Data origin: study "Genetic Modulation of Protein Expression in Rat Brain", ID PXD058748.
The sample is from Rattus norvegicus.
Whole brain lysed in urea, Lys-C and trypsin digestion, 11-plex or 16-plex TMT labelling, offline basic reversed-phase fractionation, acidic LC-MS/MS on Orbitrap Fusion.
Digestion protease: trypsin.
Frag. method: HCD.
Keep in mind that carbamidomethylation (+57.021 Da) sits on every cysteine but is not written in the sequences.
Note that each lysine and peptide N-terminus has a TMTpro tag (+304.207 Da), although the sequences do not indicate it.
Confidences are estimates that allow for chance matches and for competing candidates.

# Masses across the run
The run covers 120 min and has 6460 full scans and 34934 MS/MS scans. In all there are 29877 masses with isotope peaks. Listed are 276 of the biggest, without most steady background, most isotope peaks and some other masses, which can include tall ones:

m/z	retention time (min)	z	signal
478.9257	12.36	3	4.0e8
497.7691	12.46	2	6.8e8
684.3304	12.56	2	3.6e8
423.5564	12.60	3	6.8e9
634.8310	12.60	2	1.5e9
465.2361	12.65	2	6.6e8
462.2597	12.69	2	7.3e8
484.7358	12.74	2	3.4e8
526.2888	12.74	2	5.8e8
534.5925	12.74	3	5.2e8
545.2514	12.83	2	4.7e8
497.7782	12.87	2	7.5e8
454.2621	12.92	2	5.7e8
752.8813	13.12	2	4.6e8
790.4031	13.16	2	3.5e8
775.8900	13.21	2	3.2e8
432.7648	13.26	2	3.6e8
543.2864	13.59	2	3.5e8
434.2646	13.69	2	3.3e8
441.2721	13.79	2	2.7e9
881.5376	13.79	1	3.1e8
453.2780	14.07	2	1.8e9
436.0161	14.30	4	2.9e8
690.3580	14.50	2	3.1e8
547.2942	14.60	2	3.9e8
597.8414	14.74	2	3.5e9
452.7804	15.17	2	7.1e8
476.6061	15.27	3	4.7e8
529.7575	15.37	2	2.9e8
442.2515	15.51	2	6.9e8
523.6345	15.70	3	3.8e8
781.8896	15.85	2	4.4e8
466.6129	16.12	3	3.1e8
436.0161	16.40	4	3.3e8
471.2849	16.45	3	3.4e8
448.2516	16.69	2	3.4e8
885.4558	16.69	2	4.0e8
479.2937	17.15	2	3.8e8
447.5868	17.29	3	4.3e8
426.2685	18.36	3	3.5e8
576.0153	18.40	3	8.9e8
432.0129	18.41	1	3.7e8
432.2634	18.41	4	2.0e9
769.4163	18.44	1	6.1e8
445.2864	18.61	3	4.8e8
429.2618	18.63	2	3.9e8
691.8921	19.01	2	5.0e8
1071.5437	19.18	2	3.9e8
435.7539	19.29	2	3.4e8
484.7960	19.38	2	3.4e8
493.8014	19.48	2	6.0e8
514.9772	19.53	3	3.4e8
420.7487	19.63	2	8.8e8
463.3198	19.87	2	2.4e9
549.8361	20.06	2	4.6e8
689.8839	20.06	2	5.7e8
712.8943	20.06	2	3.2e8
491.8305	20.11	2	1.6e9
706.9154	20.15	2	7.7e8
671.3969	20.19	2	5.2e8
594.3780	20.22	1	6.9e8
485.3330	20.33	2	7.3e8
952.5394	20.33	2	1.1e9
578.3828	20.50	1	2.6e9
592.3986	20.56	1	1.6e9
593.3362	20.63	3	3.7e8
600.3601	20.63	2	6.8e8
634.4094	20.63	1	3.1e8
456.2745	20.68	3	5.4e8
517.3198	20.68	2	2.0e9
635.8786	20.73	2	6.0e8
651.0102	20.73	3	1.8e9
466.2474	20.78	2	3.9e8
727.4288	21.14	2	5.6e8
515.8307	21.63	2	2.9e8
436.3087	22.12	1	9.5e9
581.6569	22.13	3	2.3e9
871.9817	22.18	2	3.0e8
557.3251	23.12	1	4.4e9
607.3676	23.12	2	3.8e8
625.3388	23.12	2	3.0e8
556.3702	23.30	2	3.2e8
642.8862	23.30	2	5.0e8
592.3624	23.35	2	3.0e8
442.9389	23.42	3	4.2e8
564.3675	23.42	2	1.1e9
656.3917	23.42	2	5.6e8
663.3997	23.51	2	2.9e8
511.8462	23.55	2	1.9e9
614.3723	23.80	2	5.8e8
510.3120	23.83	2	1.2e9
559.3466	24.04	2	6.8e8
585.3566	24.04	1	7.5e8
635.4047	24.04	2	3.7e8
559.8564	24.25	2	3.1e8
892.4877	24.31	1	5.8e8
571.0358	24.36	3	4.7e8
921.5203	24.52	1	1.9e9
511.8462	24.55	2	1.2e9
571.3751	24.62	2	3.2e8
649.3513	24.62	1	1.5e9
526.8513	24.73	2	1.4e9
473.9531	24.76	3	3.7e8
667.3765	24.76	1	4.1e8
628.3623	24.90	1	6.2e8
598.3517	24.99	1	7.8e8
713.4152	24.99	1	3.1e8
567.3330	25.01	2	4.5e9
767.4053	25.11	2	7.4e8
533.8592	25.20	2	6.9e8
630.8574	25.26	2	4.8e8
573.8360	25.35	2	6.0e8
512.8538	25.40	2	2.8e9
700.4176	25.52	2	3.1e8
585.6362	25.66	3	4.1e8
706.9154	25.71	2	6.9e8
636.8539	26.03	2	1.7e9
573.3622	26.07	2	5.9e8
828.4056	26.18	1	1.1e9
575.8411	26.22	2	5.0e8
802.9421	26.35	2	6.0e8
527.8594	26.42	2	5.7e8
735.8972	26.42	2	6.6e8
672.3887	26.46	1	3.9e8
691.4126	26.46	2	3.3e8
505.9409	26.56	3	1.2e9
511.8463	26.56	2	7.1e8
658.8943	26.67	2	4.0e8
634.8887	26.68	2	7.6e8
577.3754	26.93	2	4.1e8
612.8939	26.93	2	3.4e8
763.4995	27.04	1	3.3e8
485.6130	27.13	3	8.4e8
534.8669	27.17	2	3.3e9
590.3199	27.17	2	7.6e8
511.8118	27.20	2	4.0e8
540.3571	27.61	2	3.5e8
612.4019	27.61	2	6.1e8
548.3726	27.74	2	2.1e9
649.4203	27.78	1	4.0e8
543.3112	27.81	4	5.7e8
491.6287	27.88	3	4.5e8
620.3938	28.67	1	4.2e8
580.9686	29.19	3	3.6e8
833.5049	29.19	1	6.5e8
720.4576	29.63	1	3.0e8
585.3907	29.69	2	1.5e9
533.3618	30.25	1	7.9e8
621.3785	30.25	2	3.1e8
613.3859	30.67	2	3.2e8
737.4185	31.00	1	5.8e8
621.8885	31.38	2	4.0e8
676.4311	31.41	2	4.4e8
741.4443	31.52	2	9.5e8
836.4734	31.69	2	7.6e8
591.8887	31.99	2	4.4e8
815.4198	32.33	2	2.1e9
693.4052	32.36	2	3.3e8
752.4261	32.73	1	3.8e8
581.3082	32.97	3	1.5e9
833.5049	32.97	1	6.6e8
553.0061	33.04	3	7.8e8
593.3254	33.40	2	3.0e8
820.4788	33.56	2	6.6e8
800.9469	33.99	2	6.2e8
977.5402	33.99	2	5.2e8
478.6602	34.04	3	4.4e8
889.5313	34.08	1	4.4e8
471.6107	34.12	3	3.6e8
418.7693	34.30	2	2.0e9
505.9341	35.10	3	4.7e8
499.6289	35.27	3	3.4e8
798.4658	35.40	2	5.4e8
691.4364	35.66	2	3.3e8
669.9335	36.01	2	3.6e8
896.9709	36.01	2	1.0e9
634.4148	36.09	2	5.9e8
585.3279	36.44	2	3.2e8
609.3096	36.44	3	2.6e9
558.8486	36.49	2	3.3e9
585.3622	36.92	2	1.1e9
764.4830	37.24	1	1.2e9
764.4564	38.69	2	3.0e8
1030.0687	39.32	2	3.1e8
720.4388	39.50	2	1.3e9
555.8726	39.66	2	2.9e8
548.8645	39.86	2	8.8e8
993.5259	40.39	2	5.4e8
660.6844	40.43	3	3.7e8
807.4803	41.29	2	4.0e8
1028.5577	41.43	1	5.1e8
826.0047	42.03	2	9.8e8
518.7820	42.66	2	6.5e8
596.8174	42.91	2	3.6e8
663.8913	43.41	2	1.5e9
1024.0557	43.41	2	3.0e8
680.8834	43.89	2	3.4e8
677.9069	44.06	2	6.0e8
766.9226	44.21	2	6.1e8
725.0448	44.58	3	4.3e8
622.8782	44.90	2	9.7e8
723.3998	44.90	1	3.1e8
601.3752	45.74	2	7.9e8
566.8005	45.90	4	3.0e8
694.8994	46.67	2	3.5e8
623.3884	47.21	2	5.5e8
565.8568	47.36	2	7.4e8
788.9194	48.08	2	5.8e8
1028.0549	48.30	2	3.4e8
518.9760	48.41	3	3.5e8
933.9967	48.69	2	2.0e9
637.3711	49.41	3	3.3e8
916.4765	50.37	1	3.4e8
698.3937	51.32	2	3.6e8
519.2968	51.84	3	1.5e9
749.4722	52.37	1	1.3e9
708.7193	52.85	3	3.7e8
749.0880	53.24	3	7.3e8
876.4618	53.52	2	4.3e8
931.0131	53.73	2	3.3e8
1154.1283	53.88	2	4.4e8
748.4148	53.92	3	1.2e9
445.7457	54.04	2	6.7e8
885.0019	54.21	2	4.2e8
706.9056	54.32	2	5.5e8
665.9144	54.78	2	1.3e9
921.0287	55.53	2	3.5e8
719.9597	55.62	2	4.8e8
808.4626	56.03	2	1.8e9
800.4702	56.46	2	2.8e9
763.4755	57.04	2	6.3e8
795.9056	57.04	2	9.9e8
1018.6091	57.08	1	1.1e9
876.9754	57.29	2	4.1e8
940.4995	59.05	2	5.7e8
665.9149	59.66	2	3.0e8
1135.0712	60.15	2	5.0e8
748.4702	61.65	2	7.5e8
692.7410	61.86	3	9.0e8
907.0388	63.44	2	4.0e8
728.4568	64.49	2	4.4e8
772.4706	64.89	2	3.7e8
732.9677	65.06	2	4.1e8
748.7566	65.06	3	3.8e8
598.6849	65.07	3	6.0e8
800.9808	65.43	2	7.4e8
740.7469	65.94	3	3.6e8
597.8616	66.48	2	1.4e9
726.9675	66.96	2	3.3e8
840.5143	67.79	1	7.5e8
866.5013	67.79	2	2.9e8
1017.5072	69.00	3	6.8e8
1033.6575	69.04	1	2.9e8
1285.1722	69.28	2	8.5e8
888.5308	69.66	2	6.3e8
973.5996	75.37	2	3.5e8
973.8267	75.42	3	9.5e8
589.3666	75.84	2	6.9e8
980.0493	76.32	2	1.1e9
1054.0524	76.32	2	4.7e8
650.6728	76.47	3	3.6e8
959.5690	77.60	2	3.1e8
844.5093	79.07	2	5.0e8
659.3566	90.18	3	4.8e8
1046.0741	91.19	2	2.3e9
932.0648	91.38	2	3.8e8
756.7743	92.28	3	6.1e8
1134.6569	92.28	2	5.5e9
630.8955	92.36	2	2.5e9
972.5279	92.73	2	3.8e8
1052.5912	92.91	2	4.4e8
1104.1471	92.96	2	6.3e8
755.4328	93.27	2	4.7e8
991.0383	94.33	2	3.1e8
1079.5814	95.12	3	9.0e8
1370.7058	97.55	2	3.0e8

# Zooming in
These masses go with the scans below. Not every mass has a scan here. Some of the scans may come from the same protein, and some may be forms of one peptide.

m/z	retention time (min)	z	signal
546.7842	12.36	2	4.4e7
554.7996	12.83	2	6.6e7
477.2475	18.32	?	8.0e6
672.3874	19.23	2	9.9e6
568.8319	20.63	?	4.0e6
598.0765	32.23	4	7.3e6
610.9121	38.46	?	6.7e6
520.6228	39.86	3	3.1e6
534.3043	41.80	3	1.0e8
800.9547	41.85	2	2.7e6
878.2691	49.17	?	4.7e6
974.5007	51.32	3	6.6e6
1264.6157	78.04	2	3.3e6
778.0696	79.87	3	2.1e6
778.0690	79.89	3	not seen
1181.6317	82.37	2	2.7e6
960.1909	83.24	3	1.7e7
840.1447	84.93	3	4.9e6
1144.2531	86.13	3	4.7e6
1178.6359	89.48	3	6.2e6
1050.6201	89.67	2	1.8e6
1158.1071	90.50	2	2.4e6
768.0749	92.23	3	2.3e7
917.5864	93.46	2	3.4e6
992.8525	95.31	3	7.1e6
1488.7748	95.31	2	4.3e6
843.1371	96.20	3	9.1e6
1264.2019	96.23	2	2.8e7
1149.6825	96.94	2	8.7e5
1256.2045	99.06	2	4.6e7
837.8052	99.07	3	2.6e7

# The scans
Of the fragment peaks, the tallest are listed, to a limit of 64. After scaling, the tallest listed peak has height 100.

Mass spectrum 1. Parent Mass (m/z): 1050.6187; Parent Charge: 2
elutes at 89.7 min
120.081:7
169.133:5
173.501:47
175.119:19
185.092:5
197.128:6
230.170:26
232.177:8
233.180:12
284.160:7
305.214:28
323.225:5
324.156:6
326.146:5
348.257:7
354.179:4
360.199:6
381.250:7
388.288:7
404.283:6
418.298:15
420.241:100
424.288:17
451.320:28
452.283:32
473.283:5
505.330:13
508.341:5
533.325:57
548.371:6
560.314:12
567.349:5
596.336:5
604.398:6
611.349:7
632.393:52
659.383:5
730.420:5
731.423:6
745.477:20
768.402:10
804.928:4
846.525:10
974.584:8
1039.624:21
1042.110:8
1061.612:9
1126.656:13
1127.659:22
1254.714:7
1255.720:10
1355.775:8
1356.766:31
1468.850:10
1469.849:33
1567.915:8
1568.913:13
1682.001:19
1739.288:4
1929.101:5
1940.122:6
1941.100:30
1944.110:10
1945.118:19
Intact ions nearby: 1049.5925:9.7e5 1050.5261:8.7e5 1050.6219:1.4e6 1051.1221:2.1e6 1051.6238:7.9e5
Proposed sequence: DIVLTQSPVLAVSLGQR
Match confidence: firm, 99%
Annotated peaks: 169.133 -> internal PV-CO; 175.119 -> y1; 185.092 -> internal SP; 197.128 -> internal PV; 284.160 -> internal SPV; 305.214 -> tag ion; 360.199 -> y3; 381.250 -> internal PVLA; 420.241 -> b1; 473.283 -> y4; 505.330 -> a2; 533.325 -> b2; 560.314 -> y5; 567.349 -> internal PVLAVS; 604.398 -> a3; 632.393 -> b3; 659.383 -> y6; 730.420 -> y7; 745.477 -> b4; 846.525 -> b5; 974.584 -> b6; 1039.624 -> y10; 1042.110 -> prec-NH3^2; 1061.612 -> b7; 1126.656 -> y11; 1254.714 -> y12; 1255.720 -> y12+i; 1355.775 -> y13; 1468.850 -> y14; 1567.915 -> y15; 1568.913 -> y15+i

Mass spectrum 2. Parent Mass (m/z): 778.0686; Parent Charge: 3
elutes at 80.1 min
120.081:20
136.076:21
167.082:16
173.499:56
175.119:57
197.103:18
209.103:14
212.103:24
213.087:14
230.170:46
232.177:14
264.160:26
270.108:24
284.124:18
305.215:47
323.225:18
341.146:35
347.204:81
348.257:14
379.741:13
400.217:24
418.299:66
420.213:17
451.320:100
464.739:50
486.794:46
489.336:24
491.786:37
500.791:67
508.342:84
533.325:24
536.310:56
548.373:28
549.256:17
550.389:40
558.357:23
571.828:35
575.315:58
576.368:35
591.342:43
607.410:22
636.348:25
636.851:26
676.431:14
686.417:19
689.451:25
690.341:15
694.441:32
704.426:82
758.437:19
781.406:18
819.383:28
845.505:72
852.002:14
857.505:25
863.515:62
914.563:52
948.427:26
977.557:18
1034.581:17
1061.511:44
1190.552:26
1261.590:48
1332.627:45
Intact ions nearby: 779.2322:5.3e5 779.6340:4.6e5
Proposed sequence: LASLSSHAAELEEDLDTAR
Match confidence: firm, 99%
Annotated peaks: 175.119 -> y1; 209.103 -> internal HA; 305.215 -> tag ion; 347.204 -> y3; 418.299 -> b1; 489.336 -> b2; 491.786 -> b7-H2O^2; 500.791 -> b7^2; 536.310 -> b8^2; 548.373 -> a3; 558.357 -> b3-H2O; 571.828 -> b9^2; 575.315 -> y5; 576.368 -> b3; 636.348 -> b10^2; 636.851 -> b10^2+i; 689.451 -> b4; 690.341 -> y6; 819.383 -> y7; 845.505 -> b6-H2O; 863.515 -> b6; 948.427 -> y8; 1061.511 -> y9; 1190.552 -> y10; 1261.590 -> y11; 1332.627 -> y12

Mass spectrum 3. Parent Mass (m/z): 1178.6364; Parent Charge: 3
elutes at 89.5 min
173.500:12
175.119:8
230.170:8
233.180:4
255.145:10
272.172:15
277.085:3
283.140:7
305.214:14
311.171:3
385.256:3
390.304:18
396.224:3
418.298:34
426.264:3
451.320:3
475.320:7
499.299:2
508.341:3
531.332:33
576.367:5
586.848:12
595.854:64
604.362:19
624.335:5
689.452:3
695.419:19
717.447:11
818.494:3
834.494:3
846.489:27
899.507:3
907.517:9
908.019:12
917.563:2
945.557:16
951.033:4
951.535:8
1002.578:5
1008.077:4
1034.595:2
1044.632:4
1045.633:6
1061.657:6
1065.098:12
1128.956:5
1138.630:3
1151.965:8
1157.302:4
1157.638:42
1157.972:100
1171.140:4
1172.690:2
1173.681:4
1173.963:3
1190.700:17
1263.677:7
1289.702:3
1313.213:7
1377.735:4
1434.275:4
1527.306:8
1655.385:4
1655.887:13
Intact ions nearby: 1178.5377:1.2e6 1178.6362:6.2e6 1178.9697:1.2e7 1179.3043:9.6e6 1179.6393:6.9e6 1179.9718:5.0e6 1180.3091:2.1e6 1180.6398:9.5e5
Proposed sequence: IGELEVGQM[Oxidation]ENISPGQIIDEPIRPVNIPR
Match confidence: firm, 99%
Annotated peaks: 175.119 -> y1; 255.145 -> y2-NH3; 272.172 -> y2; 277.085 -> internal M[Oxidation]E; 283.140 -> internal PGQ; 305.214 -> tag ion; 311.171 -> internal PVN; 385.256 -> y3; 390.304 -> a1; 396.224 -> internal PGQI; 418.298 -> b1; 426.264 -> y7^2; 475.320 -> b2; 499.299 -> y4; 531.332 -> y9^2; 576.367 -> a3; 586.848 -> y10-H2O^2; 595.854 -> y10^2; 604.362 -> b3; 624.335 -> internal PGQIID; 689.452 -> a4; 695.419 -> y6; 717.447 -> b4; 818.494 -> a5; 834.494 -> y7-NH3; 846.489 -> b5; 907.517 -> y16^2; 908.019 -> y16^2+i; 917.563 -> a6; 945.557 -> b6; 951.033 -> y17^2; 951.535 -> y17^2+i; 1002.578 -> b7; 1044.632 -> y9-NH3; 1061.657 -> y9; 1157.302 -> prec-CH4SO^3; 1172.690 -> y10-H2O; 1173.681 -> y10-NH3; 1190.700 -> y10

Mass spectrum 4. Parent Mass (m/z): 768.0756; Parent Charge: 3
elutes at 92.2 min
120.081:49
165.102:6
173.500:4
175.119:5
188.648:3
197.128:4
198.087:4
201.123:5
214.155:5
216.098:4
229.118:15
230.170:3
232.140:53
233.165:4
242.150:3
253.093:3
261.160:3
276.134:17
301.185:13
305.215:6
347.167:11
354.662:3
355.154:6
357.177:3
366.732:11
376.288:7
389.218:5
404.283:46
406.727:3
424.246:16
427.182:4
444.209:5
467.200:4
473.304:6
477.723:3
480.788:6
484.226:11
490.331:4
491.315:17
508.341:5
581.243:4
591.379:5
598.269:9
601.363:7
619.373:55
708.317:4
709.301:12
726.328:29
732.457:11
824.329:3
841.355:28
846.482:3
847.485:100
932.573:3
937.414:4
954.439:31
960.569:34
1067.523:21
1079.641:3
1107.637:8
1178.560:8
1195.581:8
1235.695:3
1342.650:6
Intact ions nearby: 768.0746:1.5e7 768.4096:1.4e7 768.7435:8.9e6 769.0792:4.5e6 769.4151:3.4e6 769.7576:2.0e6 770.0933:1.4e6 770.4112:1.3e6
Proposed sequence: VSQLDLFQLLDQNHDGR
Match confidence: firm, 99%
Annotated peaks: 120.081 -> imm(F); 175.119 -> y1; 198.087 -> internal SQ-H2O; 201.123 -> internal LD-CO; 214.155 -> internal QL-CO; 216.098 -> internal SQ; 229.118 -> internal LD; 232.140 -> y2; 233.165 -> internal LF-CO; 242.150 -> internal QL; 253.093 -> internal HD; 261.160 -> internal LF; 276.134 -> internal FQ; 305.215 -> tag ion; 347.167 -> y3; 354.662 -> y6-H2O^2; 355.154 -> y6-NH3^2; 357.177 -> internal QLD; 376.288 -> a1; 389.218 -> internal LFQ; 404.283 -> b1; 444.209 -> internal SQLD; 467.200 -> y4-NH3; 473.304 -> b2-H2O; 477.723 -> y8^2; 484.226 -> y4; 491.315 -> b2; 581.243 -> y5-NH3; 591.379 -> a3; 598.269 -> y5; 601.363 -> b3-H2O; 619.373 -> b3; 708.317 -> y6-H2O; 709.301 -> y6-NH3; 726.328 -> y6; 732.457 -> b4; 824.329 -> y7-NH3; 841.355 -> y7; 847.485 -> b5; 932.573 -> a6; 937.414 -> y8-NH3; 954.439 -> y8; 960.569 -> b6; 1067.523 -> y9; 1079.641 -> a7; 1107.637 -> b7; 1178.560 -> y10-NH3; 1195.581 -> y10; 1235.695 -> b8; 1342.650 -> y11

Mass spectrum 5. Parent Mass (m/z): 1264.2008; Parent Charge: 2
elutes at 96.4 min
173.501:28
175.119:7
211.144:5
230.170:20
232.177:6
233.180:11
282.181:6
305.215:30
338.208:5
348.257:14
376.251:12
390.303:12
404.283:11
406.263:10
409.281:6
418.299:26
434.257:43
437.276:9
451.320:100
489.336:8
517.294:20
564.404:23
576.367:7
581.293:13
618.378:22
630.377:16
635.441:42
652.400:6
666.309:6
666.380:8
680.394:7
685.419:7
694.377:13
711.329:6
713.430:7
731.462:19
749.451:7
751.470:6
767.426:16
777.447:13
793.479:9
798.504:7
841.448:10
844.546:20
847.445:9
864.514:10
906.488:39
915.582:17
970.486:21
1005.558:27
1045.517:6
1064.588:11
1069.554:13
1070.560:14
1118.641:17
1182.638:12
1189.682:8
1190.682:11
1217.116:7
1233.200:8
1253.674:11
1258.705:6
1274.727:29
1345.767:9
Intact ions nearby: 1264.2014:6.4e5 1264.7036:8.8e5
Proposed sequence: EM[Oxidation]IFEVLAPLAENDAIK
Match confidence: firm, 99%
Annotated peaks: 282.181 -> internal LAP; 305.215 -> tag ion; 406.263 -> a1; 434.257 -> b1; 451.320 -> y1; 517.294 -> b2-CH4SO; 564.404 -> y2; 581.293 -> b2; 630.377 -> b3-CH4SO; 635.441 -> y3; 666.380 -> a3; 694.377 -> b3; 777.447 -> b4-CH4SO; 841.448 -> b4; 864.514 -> y5; 906.488 -> b5-CH4SO; 970.486 -> b5; 1005.558 -> b6-CH4SO; 1064.588 -> y7; 1069.554 -> b6; 1070.560 -> b6+i; 1118.641 -> b7-CH4SO; 1182.638 -> b7; 1189.682 -> b8-CH4SO; 1190.682 -> b8-CH4SO+i; 1253.674 -> b8; 1274.727 -> y9; 1345.767 -> y10

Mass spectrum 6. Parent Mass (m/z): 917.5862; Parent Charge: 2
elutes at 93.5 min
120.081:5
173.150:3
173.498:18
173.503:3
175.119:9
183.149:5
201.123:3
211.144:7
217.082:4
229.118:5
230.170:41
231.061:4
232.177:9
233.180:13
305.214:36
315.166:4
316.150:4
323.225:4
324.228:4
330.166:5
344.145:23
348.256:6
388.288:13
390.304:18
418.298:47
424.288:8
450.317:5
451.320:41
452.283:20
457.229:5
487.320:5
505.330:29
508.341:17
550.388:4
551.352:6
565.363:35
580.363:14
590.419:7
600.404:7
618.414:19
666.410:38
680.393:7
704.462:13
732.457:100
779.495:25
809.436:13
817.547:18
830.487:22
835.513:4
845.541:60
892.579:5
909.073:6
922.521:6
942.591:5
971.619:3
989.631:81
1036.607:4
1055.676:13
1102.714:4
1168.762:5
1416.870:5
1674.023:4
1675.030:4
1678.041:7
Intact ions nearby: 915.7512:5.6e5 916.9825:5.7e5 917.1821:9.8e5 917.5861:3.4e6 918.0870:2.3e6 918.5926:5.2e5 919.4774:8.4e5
Proposed sequence: LSLNIPIITGGK
Match confidence: firm, 99%
Annotated peaks: 183.149 -> internal IP-CO; 201.123 -> internal SL; 211.144 -> internal IP; 305.214 -> tag ion; 315.166 -> internal SLN; 324.228 -> internal IPI; 390.304 -> a1; 418.298 -> b1; 451.320 -> y1; 487.320 -> b2-H2O; 505.330 -> b2; 508.341 -> y2; 565.363 -> y3; 590.419 -> a3; 600.404 -> b3-H2O; 618.414 -> b3; 666.410 -> y4; 704.462 -> a4; 732.457 -> b4; 779.495 -> y5; 817.547 -> a5; 845.541 -> b5; 892.579 -> y6; 909.073 -> prec-NH3^2; 942.591 -> b6; 971.619 -> y7-H2O; 989.631 -> y7; 1055.676 -> b7; 1102.714 -> y8; 1168.762 -> b8; 1416.870 -> y11

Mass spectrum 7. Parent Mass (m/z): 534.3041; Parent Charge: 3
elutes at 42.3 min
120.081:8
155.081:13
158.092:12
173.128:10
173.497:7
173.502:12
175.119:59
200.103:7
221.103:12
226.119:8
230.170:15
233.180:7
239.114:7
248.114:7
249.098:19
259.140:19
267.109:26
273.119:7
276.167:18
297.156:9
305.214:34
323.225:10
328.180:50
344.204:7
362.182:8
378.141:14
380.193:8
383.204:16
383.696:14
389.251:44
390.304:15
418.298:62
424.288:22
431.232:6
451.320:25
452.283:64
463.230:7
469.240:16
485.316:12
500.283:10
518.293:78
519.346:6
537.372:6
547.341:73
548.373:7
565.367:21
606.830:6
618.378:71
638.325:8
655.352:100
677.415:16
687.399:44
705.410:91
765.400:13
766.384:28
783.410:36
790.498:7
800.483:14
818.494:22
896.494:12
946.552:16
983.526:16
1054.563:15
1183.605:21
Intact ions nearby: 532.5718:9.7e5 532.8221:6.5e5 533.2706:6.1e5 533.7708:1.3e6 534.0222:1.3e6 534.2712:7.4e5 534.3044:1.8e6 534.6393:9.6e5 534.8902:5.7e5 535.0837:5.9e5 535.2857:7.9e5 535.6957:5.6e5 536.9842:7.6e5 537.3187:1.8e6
Proposed sequence: IEASLQHEITR
Match confidence: firm, 99%
Annotated peaks: 158.092 -> y1-NH3; 175.119 -> y1; 239.114 -> internal HE-CO; 249.098 -> internal HE-H2O; 259.140 -> y2-NH3; 267.109 -> internal HE; 276.167 -> y2; 305.214 -> tag ion; 328.180 -> y5^2; 362.182 -> internal HEI-H2O; 380.193 -> internal HEI; 383.204 -> y6-H2O^2; 383.696 -> y6-NH3^2; 389.251 -> y3; 390.304 -> a1; 418.298 -> b1; 500.283 -> y4-H2O; 518.293 -> y4; 519.346 -> a2; 547.341 -> b2; 606.830 -> b8^2; 618.378 -> b3; 638.325 -> y5-NH3; 655.352 -> y5; 677.415 -> a4; 687.399 -> b4-H2O; 705.410 -> b4; 765.400 -> y6-H2O; 766.384 -> y6-NH3; 783.410 -> y6; 790.498 -> a5; 800.483 -> b5-H2O; 818.494 -> b5; 896.494 -> y7; 946.552 -> b6; 983.526 -> y8; 1054.563 -> y9; 1183.605 -> y10

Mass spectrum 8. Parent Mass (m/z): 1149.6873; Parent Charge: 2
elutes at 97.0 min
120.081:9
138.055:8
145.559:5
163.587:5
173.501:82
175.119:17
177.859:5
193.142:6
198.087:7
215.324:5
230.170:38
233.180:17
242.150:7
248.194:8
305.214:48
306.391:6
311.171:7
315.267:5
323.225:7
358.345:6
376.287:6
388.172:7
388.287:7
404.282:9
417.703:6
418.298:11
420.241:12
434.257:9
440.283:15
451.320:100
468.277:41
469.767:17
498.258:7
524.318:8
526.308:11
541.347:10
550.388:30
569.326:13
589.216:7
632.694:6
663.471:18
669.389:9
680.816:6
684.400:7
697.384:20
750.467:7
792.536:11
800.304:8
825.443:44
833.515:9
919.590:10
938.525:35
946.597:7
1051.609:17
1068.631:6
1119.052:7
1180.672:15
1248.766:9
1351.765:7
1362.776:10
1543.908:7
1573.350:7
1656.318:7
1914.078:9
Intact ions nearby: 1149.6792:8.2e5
Proposed sequence: YTQQIIQSIQQLVK
Match confidence: firm, 99%
Annotated peaks: 305.214 -> tag ion; 440.283 -> a1; 451.320 -> y1; 468.277 -> b1; 550.388 -> y2; 569.326 -> b2; 663.471 -> y3; 669.389 -> a3; 697.384 -> b3; 825.443 -> b4; 919.590 -> y5; 938.525 -> b5; 1051.609 -> b6

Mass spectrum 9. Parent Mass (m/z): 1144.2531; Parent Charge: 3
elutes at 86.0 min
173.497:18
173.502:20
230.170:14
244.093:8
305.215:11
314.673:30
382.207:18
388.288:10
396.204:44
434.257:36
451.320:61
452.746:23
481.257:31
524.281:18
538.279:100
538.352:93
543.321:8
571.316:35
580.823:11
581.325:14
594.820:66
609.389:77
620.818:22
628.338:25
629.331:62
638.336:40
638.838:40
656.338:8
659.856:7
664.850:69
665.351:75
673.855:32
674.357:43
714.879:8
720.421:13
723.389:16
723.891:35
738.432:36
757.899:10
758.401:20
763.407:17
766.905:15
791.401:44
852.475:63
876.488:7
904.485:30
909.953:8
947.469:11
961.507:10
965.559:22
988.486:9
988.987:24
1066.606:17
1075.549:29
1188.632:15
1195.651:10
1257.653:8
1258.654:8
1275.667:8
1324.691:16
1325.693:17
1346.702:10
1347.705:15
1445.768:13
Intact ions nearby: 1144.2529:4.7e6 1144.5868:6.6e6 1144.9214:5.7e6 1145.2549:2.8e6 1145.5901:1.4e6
Proposed sequence: EHGYLGNLSAVSSSEGTIEETLNEASK
Match confidence: firm, 99%
Annotated peaks: 244.093 -> internal NE; 305.215 -> tag ion; 314.673 -> b3^2; 396.204 -> b4^2; 434.257 -> b1; 451.320 -> y1; 452.746 -> b5^2; 481.257 -> b6^2; 538.279 -> b7^2; 538.352 -> y2; 543.321 -> a2; 571.316 -> b2; 594.820 -> b8^2; 609.389 -> y3; 628.338 -> b3; 629.331 -> b9-H2O^2; 638.336 -> b9^2; 638.838 -> b9^2+i; 664.850 -> b10-H2O^2; 665.351 -> b10-H2O^2+i; 673.855 -> b10^2; 674.357 -> b10^2+i; 714.879 -> b11-NH3^2; 720.421 -> y4-H2O; 723.389 -> b11^2; 738.432 -> y4; 757.899 -> b12-H2O^2; 763.407 -> a4; 766.905 -> b12^2; 791.401 -> b4; 852.475 -> y5; 876.488 -> a5; 904.485 -> b5; 909.953 -> b15-NH3^2; 961.507 -> b6; 965.559 -> y6; 988.486 -> b17-H2O^2; 988.987 -> b17-NH3^2; 1066.606 -> y7; 1075.549 -> b7; 1188.632 -> b8; 1195.651 -> y8; 1257.653 -> b9-H2O; 1258.654 -> b9-H2O+i; 1275.667 -> b9; 1324.691 -> y9; 1325.693 -> y9+i; 1346.702 -> b10; 1347.705 -> b10+i; 1445.768 -> b11

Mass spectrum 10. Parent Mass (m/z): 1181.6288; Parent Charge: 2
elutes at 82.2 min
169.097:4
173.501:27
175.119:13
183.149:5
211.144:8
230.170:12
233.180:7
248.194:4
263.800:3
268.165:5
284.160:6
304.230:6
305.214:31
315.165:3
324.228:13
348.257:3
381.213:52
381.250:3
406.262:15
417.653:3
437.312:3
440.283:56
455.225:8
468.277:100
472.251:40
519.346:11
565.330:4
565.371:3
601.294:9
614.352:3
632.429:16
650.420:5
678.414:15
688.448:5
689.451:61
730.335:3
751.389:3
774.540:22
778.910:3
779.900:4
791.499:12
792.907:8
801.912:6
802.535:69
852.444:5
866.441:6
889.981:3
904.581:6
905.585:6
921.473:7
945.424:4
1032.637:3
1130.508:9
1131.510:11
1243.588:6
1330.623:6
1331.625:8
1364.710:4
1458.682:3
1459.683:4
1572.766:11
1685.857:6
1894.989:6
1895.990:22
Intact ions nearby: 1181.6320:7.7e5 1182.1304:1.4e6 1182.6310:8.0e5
Proposed sequence: YPLLLQSIGQNTEEPAER
Match confidence: firm, 99%
Annotated peaks: 175.119 -> y1; 305.214 -> tag ion; 324.228 -> internal PLL; 437.312 -> internal PLLL; 440.283 -> a1; 455.225 -> y4-NH3; 468.277 -> b1; 472.251 -> y4; 565.330 -> b2; 565.371 -> internal PLLLQ; 601.294 -> y5; 650.420 -> a3; 678.414 -> b3; 730.335 -> y6; 791.499 -> b4; 904.581 -> b5; 905.585 -> b5+i; 945.424 -> y8; 1032.637 -> b6; 1130.508 -> y10; 1131.510 -> y10+i; 1243.588 -> y11; 1330.623 -> y12; 1331.625 -> y12+i; 1458.682 -> y13; 1459.683 -> y13+i; 1894.989 -> y17

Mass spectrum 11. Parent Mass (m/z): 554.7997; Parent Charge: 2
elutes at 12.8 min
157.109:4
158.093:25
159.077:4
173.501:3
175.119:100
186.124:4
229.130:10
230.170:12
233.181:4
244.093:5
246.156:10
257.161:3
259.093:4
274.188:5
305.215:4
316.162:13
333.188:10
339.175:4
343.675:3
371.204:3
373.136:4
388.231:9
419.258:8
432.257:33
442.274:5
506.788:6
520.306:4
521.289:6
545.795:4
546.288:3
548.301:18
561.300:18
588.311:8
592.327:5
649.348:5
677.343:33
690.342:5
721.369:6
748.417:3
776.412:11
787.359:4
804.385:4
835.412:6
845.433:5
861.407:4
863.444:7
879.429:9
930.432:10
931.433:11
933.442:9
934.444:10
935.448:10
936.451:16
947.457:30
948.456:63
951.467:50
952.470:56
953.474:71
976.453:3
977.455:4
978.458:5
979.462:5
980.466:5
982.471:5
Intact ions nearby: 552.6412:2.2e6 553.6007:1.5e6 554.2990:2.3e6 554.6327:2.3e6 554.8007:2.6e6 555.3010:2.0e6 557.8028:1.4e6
Proposed sequence: NEEVSAR
Match confidence: good, 90%
Annotated peaks: 157.109 -> y1-H2O; 158.093 -> y1-NH3; 175.119 -> y1; 229.130 -> y2-NH3; 246.156 -> y2; 305.215 -> tag ion; 316.162 -> y3-NH3; 333.188 -> y3; 419.258 -> b1; 432.257 -> y4; 520.306 -> a2; 545.795 -> prec-H2O^2; 546.288 -> prec-NH3^2; 548.301 -> b2; 561.300 -> y5; 649.348 -> a3; 677.343 -> b3; 690.342 -> y6; 748.417 -> a4; 776.412 -> b4; 845.433 -> b5-H2O; 863.444 -> b5

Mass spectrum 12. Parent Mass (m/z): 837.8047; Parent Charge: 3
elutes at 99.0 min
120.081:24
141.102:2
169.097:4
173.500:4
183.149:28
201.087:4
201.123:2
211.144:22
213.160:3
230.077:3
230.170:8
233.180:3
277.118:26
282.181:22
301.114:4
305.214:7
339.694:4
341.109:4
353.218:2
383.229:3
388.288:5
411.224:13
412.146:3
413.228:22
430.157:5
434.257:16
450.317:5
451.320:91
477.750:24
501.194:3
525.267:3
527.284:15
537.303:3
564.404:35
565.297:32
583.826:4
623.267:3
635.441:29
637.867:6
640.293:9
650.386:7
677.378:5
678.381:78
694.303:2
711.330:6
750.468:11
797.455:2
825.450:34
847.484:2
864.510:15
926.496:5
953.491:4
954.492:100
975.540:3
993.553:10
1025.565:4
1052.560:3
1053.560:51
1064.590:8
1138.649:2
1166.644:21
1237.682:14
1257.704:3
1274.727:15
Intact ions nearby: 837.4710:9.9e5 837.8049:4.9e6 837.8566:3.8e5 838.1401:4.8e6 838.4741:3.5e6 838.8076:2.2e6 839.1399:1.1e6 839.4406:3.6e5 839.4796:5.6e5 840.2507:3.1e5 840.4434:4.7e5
Compared with scan 5, this peptide measures about 15.99 Da lighter. Shared peaks include that scan's b1, y1, y2, y3, y5, y7 and y9. Moved by the same mass: that scan's b2 to 565.297, b3 to 678.381, b4 to 825.450, b5 to 954.492, b6 to 1053.560.
Proposed sequence: EMIFEVLAPLAENDAIK
Match confidence: firm, 99%
Annotated peaks: 120.081 -> imm(F); 141.102 -> internal AP-CO; 169.097 -> internal AP; 183.149 -> internal PL-CO; 201.087 -> internal AE; 211.144 -> internal PL; 213.160 -> internal VL; 230.077 -> internal ND; 277.118 -> internal FE; 282.181 -> internal LAP; 301.114 -> internal NDA; 305.214 -> tag ion; 353.218 -> internal APLA; 411.224 -> internal PLAE; 430.157 -> internal AEND; 434.257 -> b1; 451.320 -> y1; 525.267 -> internal PLAEN; 537.303 -> a2; 564.404 -> y2; 565.297 -> b2; 635.441 -> y3; 637.867 -> y9^2; 640.293 -> internal PLAEND; 650.386 -> a3; 678.381 -> b3; 750.468 -> y4; 797.455 -> a4; 825.450 -> b4; 847.484 -> y5-NH3; 864.510 -> y5; 926.496 -> a5; 954.492 -> b5; 975.540 -> y6-H2O; 993.553 -> y6; 1025.565 -> a6; 1053.560 -> b6; 1064.590 -> y7; 1138.649 -> a7; 1166.644 -> b7; 1237.682 -> b8; 1257.704 -> y9-NH3; 1274.727 -> y9

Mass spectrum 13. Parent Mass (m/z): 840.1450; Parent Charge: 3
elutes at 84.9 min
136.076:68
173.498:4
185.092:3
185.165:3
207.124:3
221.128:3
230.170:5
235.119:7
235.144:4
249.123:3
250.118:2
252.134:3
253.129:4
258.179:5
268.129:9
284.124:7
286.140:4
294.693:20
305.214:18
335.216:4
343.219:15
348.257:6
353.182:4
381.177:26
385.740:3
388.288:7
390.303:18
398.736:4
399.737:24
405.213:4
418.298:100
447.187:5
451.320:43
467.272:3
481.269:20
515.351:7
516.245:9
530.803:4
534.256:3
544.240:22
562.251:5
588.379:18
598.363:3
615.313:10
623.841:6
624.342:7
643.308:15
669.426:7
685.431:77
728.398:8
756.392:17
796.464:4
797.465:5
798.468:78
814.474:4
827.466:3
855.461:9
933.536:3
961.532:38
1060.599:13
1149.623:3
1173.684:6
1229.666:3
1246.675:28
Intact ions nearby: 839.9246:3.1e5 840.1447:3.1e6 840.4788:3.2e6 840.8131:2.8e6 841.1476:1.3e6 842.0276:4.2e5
Proposed sequence: LPPGEYVLVPSTFEPHK
Match confidence: good, 95%
Annotated peaks: 136.076 -> imm(Y); 185.092 -> internal PS; 207.124 -> internal PH-CO; 221.128 -> internal TF-CO; 235.119 -> internal PH; 249.123 -> internal TF; 252.134 -> internal PPG; 268.129 -> internal PST-H2O; 284.124 -> internal PGE; 286.140 -> internal PST; 294.693 -> y2^2; 305.214 -> tag ion; 343.219 -> y3^2; 381.177 -> internal PPGE; 390.303 -> a1; 398.736 -> y4-H2O^2; 418.298 -> b1; 447.187 -> internal PGEY; 451.320 -> y1; 515.351 -> b2; 544.240 -> internal PPGEY; 562.251 -> internal PSTFE; 588.379 -> y2; 623.841 -> y8^2; 624.342 -> y8^2+i; 643.308 -> internal PPGEYV; 669.426 -> b4; 685.431 -> y3; 796.464 -> y4-H2O; 798.468 -> b5; 814.474 -> y4; 933.536 -> a6; 961.532 -> b6; 1060.599 -> b7; 1149.623 -> y7; 1173.684 -> b8; 1246.675 -> y8

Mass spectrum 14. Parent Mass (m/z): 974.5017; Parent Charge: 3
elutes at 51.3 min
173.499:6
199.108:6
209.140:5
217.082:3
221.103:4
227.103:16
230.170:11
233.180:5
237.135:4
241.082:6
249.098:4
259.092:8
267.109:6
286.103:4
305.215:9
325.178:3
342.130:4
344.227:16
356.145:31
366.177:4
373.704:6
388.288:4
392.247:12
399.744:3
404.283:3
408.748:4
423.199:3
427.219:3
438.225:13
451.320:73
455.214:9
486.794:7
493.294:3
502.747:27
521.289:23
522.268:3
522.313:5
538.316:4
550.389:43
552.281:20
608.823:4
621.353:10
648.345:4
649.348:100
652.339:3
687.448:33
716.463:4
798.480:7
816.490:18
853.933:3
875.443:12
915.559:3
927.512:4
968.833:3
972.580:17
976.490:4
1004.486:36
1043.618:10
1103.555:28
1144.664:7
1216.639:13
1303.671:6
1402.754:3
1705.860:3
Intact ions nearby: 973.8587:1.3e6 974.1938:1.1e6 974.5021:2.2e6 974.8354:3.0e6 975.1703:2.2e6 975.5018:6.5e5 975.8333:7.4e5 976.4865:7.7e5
Proposed sequence: SEQPEEVLSSEEETAGVEHVK
Match confidence: firm, 99%
Annotated peaks: 199.108 -> internal PE-CO; 209.140 -> internal HV-CO; 217.082 -> internal SE; 227.103 -> internal PE; 237.135 -> internal HV; 241.082 -> internal EE-H2O; 249.098 -> internal EH-H2O; 259.092 -> internal EE; 267.109 -> internal EH; 305.215 -> tag ion; 344.227 -> y3^2; 356.145 -> internal PEE; 366.177 -> internal VEH; 392.247 -> b1; 399.744 -> y4-H2O^2; 408.748 -> y4^2; 423.199 -> internal GVEH; 451.320 -> y1; 455.214 -> internal PEEV; 486.794 -> y6^2; 493.294 -> a2; 521.289 -> b2; 522.313 -> y7^2; 550.389 -> y2; 621.353 -> a3; 649.348 -> b3; 687.448 -> y3; 798.480 -> y4-H2O; 816.490 -> y4; 875.443 -> b5; 915.559 -> y5; 968.833 -> prec-NH3^3; 972.580 -> y6; 976.490 -> a6; 1004.486 -> b6; 1043.618 -> y7; 1103.555 -> b7; 1144.664 -> y8; 1216.639 -> b8; 1303.671 -> b9; 1402.754 -> y10; 1705.860 -> y13

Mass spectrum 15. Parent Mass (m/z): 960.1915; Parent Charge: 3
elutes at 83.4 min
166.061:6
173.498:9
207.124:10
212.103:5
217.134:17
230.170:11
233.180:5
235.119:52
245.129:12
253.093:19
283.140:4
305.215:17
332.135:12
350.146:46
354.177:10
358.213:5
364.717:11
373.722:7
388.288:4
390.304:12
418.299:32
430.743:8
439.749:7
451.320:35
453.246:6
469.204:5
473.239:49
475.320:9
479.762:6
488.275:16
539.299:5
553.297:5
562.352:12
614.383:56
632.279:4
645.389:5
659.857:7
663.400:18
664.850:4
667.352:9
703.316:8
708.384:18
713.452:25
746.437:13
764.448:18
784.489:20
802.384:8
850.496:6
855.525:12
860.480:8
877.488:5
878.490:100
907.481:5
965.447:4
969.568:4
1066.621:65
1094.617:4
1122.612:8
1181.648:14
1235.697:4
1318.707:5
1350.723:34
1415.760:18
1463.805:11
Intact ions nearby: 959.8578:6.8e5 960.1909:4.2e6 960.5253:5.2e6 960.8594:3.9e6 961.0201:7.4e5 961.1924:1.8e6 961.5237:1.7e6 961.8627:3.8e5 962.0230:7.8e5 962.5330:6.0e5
Proposed sequence: IGSTTNPFLDIPHDPNAAVYK
Match confidence: firm, 99%
Annotated peaks: 207.124 -> internal PH-CO; 212.103 -> internal NP; 217.134 -> internal PF-CO; 235.119 -> internal PH; 245.129 -> internal PF; 253.093 -> internal HD; 283.140 -> internal PNA; 305.215 -> tag ion; 350.146 -> internal PHD; 354.177 -> internal PNAA; 358.213 -> internal PFL; 390.304 -> a1; 418.299 -> b1; 451.320 -> y1; 453.246 -> internal PNAAV; 473.239 -> internal PFLD; 475.320 -> b2; 562.352 -> b3; 614.383 -> y2; 632.279 -> internal PHDPNA; 645.389 -> b4-H2O; 659.857 -> y9^2; 663.400 -> b4; 708.384 -> y10^2; 713.452 -> y3; 746.437 -> b5-H2O; 764.448 -> b5; 784.489 -> y4; 850.496 -> a6; 855.525 -> y5; 860.480 -> b6-H2O; 878.490 -> b6; 969.568 -> y6; 1066.621 -> y7; 1094.617 -> a8; 1122.612 -> b8; 1181.648 -> y8; 1235.697 -> b9; 1318.707 -> y9; 1350.723 -> b10; 1415.760 -> y10; 1463.805 -> b11

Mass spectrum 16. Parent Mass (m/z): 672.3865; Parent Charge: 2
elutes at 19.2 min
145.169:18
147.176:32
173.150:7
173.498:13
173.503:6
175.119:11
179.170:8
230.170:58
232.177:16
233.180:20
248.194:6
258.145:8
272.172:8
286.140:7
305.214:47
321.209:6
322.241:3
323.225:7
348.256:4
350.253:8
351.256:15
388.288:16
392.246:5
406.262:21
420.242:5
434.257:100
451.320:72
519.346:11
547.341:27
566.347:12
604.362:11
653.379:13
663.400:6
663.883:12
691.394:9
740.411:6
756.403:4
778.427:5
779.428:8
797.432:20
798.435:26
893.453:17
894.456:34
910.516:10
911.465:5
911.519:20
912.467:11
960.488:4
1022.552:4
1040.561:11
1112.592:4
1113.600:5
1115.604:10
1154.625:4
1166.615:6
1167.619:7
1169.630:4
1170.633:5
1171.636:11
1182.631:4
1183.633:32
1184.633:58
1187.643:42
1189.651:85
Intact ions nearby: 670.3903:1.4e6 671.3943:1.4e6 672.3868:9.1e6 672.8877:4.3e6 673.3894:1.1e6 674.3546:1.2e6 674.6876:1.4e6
Proposed sequence: EIGSSDK
Match confidence: firm, 99%
Annotated peaks: 258.145 -> internal IGS; 305.214 -> tag ion; 406.262 -> a1; 434.257 -> b1; 451.320 -> y1; 519.346 -> a2; 547.341 -> b2; 566.347 -> y2; 604.362 -> b3; 653.379 -> y3; 663.400 -> a4; 691.394 -> b4; 740.411 -> y4; 778.427 -> b5; 779.428 -> y5-H2O; 797.432 -> y5; 893.453 -> b6; 910.516 -> y6

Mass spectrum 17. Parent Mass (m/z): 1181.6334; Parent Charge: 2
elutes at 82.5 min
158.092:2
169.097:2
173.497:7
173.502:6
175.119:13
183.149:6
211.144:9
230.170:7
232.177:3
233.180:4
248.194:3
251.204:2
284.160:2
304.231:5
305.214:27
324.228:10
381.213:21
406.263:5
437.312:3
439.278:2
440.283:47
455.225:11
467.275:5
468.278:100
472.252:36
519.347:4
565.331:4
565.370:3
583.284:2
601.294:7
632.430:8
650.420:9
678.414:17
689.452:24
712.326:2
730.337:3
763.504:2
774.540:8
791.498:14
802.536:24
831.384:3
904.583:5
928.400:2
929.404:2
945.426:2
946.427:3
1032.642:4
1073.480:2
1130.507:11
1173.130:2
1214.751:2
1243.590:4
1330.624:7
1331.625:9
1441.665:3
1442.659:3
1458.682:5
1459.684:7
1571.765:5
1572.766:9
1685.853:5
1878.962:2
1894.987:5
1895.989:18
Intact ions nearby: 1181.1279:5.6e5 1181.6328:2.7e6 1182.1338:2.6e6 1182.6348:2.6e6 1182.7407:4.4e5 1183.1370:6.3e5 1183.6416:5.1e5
The same precursor as scan 10 and at about the same time. Recurring here: scan 10's y5, y6, y8, y10, y11, y12, y13 and y17.
Proposed sequence: YPLLLQSIGQNTEEPAER
Match confidence: firm, 99%
Annotated peaks: 158.092 -> y1-NH3; 169.097 -> internal PA; 175.119 -> y1; 183.149 -> internal PL-CO; 211.144 -> internal PL; 305.214 -> tag ion; 324.228 -> internal PLL; 437.312 -> internal PLLL; 440.283 -> a1; 455.225 -> y4-NH3; 468.278 -> b1; 472.252 -> y4; 565.331 -> b2; 565.370 -> internal PLLLQ; 583.284 -> y5-H2O; 601.294 -> y5; 650.420 -> a3; 678.414 -> b3; 712.326 -> y6-H2O; 730.337 -> y6; 763.504 -> a4; 791.498 -> b4; 831.384 -> y7; 904.583 -> b5; 928.400 -> y8-NH3; 929.404 -> y8-NH3+i; 945.426 -> y8; 1032.642 -> b6; 1073.480 -> y9; 1130.507 -> y10; 1214.751 -> b8-H2O; 1243.590 -> y11; 1330.624 -> y12; 1331.625 -> y12+i; 1441.665 -> y13-NH3; 1442.659 -> y13-NH3+i; 1458.682 -> y13; 1459.684 -> y13+i; 1571.765 -> y14; 1572.766 -> y14+i; 1894.987 -> y17

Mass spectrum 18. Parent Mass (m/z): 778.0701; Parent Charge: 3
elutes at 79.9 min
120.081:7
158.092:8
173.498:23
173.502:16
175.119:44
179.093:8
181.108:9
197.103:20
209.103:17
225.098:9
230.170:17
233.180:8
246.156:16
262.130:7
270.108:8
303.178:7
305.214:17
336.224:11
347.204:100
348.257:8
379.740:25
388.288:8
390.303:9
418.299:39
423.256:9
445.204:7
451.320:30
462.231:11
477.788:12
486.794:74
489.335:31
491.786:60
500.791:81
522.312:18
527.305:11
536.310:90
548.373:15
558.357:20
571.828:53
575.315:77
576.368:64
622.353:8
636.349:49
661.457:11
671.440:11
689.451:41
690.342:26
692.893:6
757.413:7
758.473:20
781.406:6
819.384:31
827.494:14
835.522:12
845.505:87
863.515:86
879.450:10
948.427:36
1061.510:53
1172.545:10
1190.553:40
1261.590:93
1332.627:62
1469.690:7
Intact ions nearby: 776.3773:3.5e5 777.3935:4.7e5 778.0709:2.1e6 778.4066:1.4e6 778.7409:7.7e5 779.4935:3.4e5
The same precursor as scan 2 and at about the same time. The peaks in common include scan 2's y5, y6, y7, y8, y9, y10, y11 and y12.
Proposed sequence: LASLSSHAAELEEDLDTAR
Match confidence: firm, 99%
Annotated peaks: 158.092 -> y1-NH3; 175.119 -> y1; 181.108 -> internal HA-CO; 197.103 -> internal SH-CO; 209.103 -> internal HA; 225.098 -> internal SH; 246.156 -> y2; 305.214 -> tag ion; 347.204 -> y3; 390.303 -> a1; 418.299 -> b1; 445.204 -> y4-NH3; 462.231 -> y4; 489.335 -> b2; 491.786 -> b7-H2O^2; 500.791 -> b7^2; 527.305 -> b8-H2O^2; 536.310 -> b8^2; 548.373 -> a3; 558.357 -> b3-H2O; 571.828 -> b9^2; 575.315 -> y5; 576.368 -> b3; 636.349 -> b10^2; 661.457 -> a4; 671.440 -> b4-H2O; 689.451 -> b4; 690.342 -> y6; 692.893 -> b11^2; 757.413 -> b12^2; 758.473 -> b5-H2O; 819.384 -> y7; 835.522 -> a6; 845.505 -> b6-H2O; 863.515 -> b6; 879.450 -> b14^2; 948.427 -> y8; 1061.510 -> y9; 1172.545 -> y10-H2O; 1190.553 -> y10; 1261.590 -> y11; 1332.627 -> y12; 1469.690 -> y13

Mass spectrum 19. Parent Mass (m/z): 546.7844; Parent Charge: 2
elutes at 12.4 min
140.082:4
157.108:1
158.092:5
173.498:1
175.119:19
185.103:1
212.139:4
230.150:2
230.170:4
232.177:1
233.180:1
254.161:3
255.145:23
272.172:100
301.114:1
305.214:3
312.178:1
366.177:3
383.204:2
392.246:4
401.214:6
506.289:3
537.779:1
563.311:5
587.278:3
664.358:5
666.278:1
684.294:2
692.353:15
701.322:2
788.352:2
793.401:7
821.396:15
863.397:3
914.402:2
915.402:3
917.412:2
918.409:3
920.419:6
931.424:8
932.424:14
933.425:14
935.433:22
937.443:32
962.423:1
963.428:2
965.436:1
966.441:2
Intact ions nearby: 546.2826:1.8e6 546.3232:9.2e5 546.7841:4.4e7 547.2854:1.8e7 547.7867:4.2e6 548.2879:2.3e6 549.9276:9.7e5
Proposed sequence: SNGEEPR
Match confidence: firm, 99%
Annotated peaks: 157.108 -> y1-H2O; 158.092 -> y1-NH3; 175.119 -> y1; 254.161 -> y2-H2O; 255.145 -> y2-NH3; 272.172 -> y2; 301.114 -> internal NGE; 305.214 -> tag ion; 383.204 -> y3-H2O; 392.246 -> b1; 401.214 -> y3; 506.289 -> b2; 537.779 -> prec-H2O^2; 563.311 -> b3; 587.278 -> y5; 664.358 -> a4; 684.294 -> y6-NH3; 692.353 -> b4; 701.322 -> y6; 793.401 -> a5; 821.396 -> b5

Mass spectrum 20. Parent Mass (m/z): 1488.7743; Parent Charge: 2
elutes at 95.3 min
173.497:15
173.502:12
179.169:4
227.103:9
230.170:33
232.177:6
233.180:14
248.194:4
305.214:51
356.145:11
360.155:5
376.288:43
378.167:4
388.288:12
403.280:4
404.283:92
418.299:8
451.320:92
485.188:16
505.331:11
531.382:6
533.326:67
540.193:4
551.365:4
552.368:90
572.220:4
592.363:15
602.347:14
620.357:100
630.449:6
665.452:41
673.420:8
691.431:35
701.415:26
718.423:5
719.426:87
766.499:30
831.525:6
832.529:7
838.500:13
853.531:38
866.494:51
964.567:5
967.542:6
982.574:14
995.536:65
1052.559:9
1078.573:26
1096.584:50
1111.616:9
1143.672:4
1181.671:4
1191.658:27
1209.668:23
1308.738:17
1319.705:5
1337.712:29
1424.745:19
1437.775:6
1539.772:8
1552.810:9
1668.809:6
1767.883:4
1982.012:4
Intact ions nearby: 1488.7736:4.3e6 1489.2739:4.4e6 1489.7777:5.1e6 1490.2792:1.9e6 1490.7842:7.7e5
Proposed sequence: VESVFETLVEDSPEEESTLTK
Match confidence: firm, 99%
Annotated peaks: 227.103 -> internal PE; 305.214 -> tag ion; 356.145 -> internal PEE; 360.155 -> internal FET-H2O; 376.288 -> a1; 378.167 -> internal FET; 404.283 -> b1; 451.320 -> y1; 485.188 -> internal PEEE; 505.331 -> a2; 533.326 -> b2; 552.368 -> y2; 572.220 -> internal PEEES; 592.363 -> a3; 602.347 -> b3-H2O; 620.357 -> b3; 665.452 -> y3; 691.431 -> a4; 701.415 -> b4-H2O; 719.426 -> b4; 766.499 -> y4; 838.500 -> a5; 853.531 -> y5; 866.494 -> b5; 964.567 -> y6-H2O; 967.542 -> a6; 982.574 -> y6; 995.536 -> b6; 1078.573 -> b7-H2O; 1096.584 -> b7; 1111.616 -> y7; 1181.671 -> a8; 1191.658 -> b8-H2O; 1209.668 -> b8; 1308.738 -> b9; 1319.705 -> y9-H2O; 1337.712 -> y9; 1424.745 -> y10; 1437.775 -> b10; 1539.772 -> y11; 1552.810 -> b11; 1668.809 -> y12; 1767.883 -> y13; 1982.012 -> y15

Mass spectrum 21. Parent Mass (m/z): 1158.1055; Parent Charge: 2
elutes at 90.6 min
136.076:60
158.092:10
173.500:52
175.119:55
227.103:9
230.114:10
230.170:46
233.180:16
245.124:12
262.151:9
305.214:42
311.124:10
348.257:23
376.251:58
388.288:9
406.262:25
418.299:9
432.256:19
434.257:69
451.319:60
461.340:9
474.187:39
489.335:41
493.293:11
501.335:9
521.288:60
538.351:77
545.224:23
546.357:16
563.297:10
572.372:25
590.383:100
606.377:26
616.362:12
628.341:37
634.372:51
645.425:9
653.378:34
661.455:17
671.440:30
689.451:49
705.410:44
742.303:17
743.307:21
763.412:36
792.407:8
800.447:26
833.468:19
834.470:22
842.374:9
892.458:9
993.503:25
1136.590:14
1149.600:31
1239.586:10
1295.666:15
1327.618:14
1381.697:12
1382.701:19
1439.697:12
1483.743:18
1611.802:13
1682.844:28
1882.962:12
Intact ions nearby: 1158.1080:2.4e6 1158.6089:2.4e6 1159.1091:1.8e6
Proposed sequence: ESLAQTSSTITESLMGISR
Match confidence: firm, 99%
Annotated peaks: 158.092 -> y1-NH3; 175.119 -> y1; 245.124 -> y2-NH3; 262.151 -> y2; 305.214 -> tag ion; 406.262 -> a1; 432.256 -> y4; 434.257 -> b1; 493.293 -> a2; 521.288 -> b2; 563.297 -> y5; 606.377 -> a3; 616.362 -> b3-H2O; 634.372 -> b3; 705.410 -> b4; 763.412 -> y7; 833.468 -> b5; 892.458 -> y8; 993.503 -> y9; 1149.600 -> prec-NH3^2; 1381.697 -> y13; 1382.701 -> y13+i

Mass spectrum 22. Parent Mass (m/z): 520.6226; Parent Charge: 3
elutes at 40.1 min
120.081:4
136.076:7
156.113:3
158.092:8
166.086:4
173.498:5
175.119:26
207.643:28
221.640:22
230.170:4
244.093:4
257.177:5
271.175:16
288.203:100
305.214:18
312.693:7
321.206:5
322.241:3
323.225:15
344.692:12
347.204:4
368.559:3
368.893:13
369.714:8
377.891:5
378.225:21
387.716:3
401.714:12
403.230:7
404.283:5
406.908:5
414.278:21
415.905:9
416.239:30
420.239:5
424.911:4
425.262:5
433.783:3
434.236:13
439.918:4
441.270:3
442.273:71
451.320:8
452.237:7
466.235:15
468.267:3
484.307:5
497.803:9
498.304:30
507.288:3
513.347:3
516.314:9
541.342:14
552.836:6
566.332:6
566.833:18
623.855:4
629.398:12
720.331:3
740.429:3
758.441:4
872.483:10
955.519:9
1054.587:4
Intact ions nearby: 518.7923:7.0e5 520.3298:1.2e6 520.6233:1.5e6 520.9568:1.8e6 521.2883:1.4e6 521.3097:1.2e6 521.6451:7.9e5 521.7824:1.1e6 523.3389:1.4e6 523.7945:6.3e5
Proposed sequence: HVM[Oxidation]NELIDLR
Match confidence: firm, 99%
Annotated peaks: 158.092 -> y1-NH3; 175.119 -> y1; 221.640 -> b1^2; 244.093 -> internal NE; 271.175 -> b2^2; 288.203 -> y2; 305.214 -> tag ion; 344.692 -> b3^2; 401.714 -> b4^2; 403.230 -> y3; 414.278 -> a1; 442.273 -> b1; 466.235 -> b5^2; 498.304 -> y4-H2O; 513.347 -> a2; 516.314 -> y4; 541.342 -> b2; 629.398 -> y5; 740.429 -> y6-H2O; 758.441 -> y6; 872.483 -> y7; 955.519 -> y8-CH4SO; 1054.587 -> y9-CH4SO

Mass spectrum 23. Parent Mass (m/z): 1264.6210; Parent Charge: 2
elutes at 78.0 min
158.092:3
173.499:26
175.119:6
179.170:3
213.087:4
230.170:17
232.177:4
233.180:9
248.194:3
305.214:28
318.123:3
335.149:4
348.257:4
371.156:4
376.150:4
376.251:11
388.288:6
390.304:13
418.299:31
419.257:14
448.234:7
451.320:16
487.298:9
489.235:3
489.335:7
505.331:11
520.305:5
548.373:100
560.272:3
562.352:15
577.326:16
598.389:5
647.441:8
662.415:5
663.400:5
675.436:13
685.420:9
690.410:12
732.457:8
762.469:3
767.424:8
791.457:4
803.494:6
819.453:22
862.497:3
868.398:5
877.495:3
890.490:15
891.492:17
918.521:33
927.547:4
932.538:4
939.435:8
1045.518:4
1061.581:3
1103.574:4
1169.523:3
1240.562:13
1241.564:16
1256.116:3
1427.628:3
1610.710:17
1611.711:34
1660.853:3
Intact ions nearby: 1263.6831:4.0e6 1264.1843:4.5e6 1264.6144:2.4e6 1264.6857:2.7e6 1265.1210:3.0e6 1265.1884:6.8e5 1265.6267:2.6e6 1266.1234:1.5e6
Proposed sequence: LSGLGADPSADATEAYQELCR
Match confidence: firm, 99%
Annotated peaks: 158.092 -> y1-NH3; 175.119 -> y1; 305.214 -> tag ion; 318.123 -> y2-NH3; 335.149 -> y2; 371.156 -> internal ADPS; 390.304 -> a1; 418.299 -> b1; 448.234 -> y3; 505.331 -> b2; 562.352 -> b3; 647.441 -> a4; 675.436 -> b4; 732.457 -> b5; 803.494 -> b6; 868.398 -> y6; 918.521 -> b7; 939.435 -> y7; 1169.523 -> y9; 1240.562 -> y10; 1241.564 -> y10+i; 1610.710 -> y14
Apparently also in the isolation window: NTGIEAPDYLATVDVDPK (2+, m/z 1263.68): 451.320 -> y1; 520.305 -> b2; 548.373 -> y2; 577.326 -> b3; 663.400 -> y3; 690.410 -> b4; 762.469 -> y4; 819.453 -> b5; 877.495 -> y5; 890.490 -> b6

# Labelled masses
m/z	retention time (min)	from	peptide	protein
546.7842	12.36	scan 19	SNGEEPR	Slc1a3
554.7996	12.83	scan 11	NEEVSAR	Rasgrf1
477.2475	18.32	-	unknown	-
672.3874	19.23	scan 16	EIGSSDK	Pnpt1
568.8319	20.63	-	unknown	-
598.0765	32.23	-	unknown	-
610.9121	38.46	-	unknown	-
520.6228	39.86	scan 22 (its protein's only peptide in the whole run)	HVM[Oxidation]NELIDLR	Dock3 (rests on one peptide)
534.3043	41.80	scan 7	IEASLQHEITR	Myo5a
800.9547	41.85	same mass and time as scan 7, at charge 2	IEASLQHEITR	Myo5a
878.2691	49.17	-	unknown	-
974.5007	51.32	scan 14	SEQPEEVLSSEEETAGVEHVK	Ptprn2
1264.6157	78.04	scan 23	LSGLGADPSADATEAYQELCR	Ptprn2
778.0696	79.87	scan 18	LASLSSHAAELEEDLDTAR	Ppfia1
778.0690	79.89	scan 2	LASLSSHAAELEEDLDTAR	Ppfia1
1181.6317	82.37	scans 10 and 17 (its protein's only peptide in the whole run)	YPLLLQSIGQNTEEPAER	Arhgef1 (rests on one peptide)
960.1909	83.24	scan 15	IGSTTNPFLDIPHDPNAAVYK	Psd3
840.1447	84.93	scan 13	LPPGEYVLVPSTFEPHK	Capn2
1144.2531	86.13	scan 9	EHGYLGNLSAVSSSEGTIEETLNEASK	Rtn4
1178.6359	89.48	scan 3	IGELEVGQM[Oxidation]ENISPGQIIDEPIRPVNIPR	Myo5a
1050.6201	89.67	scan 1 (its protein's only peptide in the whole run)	DIVLTQSPVLAVSLGQR	Ig-like domain-containing protein (A0A8I6GA77) (rests on one peptide)
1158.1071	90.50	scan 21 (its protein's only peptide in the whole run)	ESLAQTSSTITESLMGISR	Bnip1 (rests on one peptide)
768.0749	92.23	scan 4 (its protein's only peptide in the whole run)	VSQLDLFQLLDQNHDGR	P4htm (rests on one peptide)
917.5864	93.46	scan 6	LSLNIPIITGGK	Rasgrf1
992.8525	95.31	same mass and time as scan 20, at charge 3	VESVFETLVEDSPEEESTLTK	Hyou1
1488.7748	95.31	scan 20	VESVFETLVEDSPEEESTLTK	Hyou1
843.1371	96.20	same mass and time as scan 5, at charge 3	EM[Oxidation]IFEVLAPLAENDAIK	Rap1gds1
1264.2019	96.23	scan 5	EM[Oxidation]IFEVLAPLAENDAIK	Rap1gds1
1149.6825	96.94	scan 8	YTQQIIQSIQQLVK	Pnpt1
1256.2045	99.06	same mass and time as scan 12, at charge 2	EMIFEVLAPLAENDAIK	Rap1gds1
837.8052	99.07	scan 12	EMIFEVLAPLAENDAIK	Rap1gds1

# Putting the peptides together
- Scans 3 and 7: 2 peptides of Unconventional myosin-Va (Myo5a, Q9QYF3). These scans cover residues 1370-1380 and 1413-1441 of its 1828 residues.
- Scans 6 and 11: 2 peptides of Ras-specific guanine nucleotide-releasing factor 1 (Rasgrf1, P28818). These scans cover residues 738-749 and 1071-1077 of its 1244 residues.
- Scans 8 and 16: 2 peptides of Polyribonucleotide nucleotidyltransferase 1, mitochondrial (Pnpt1, G3V6G7). These scans cover residues 120-126 and 251-264 of its 784 residues.
- Scans 14 and 23: 2 peptides of Receptor-type tyrosine-protein phosphatase N2 (Ptprn2, Q63475). These scans cover residues 416-436 and 640-660 of its 1004 residues.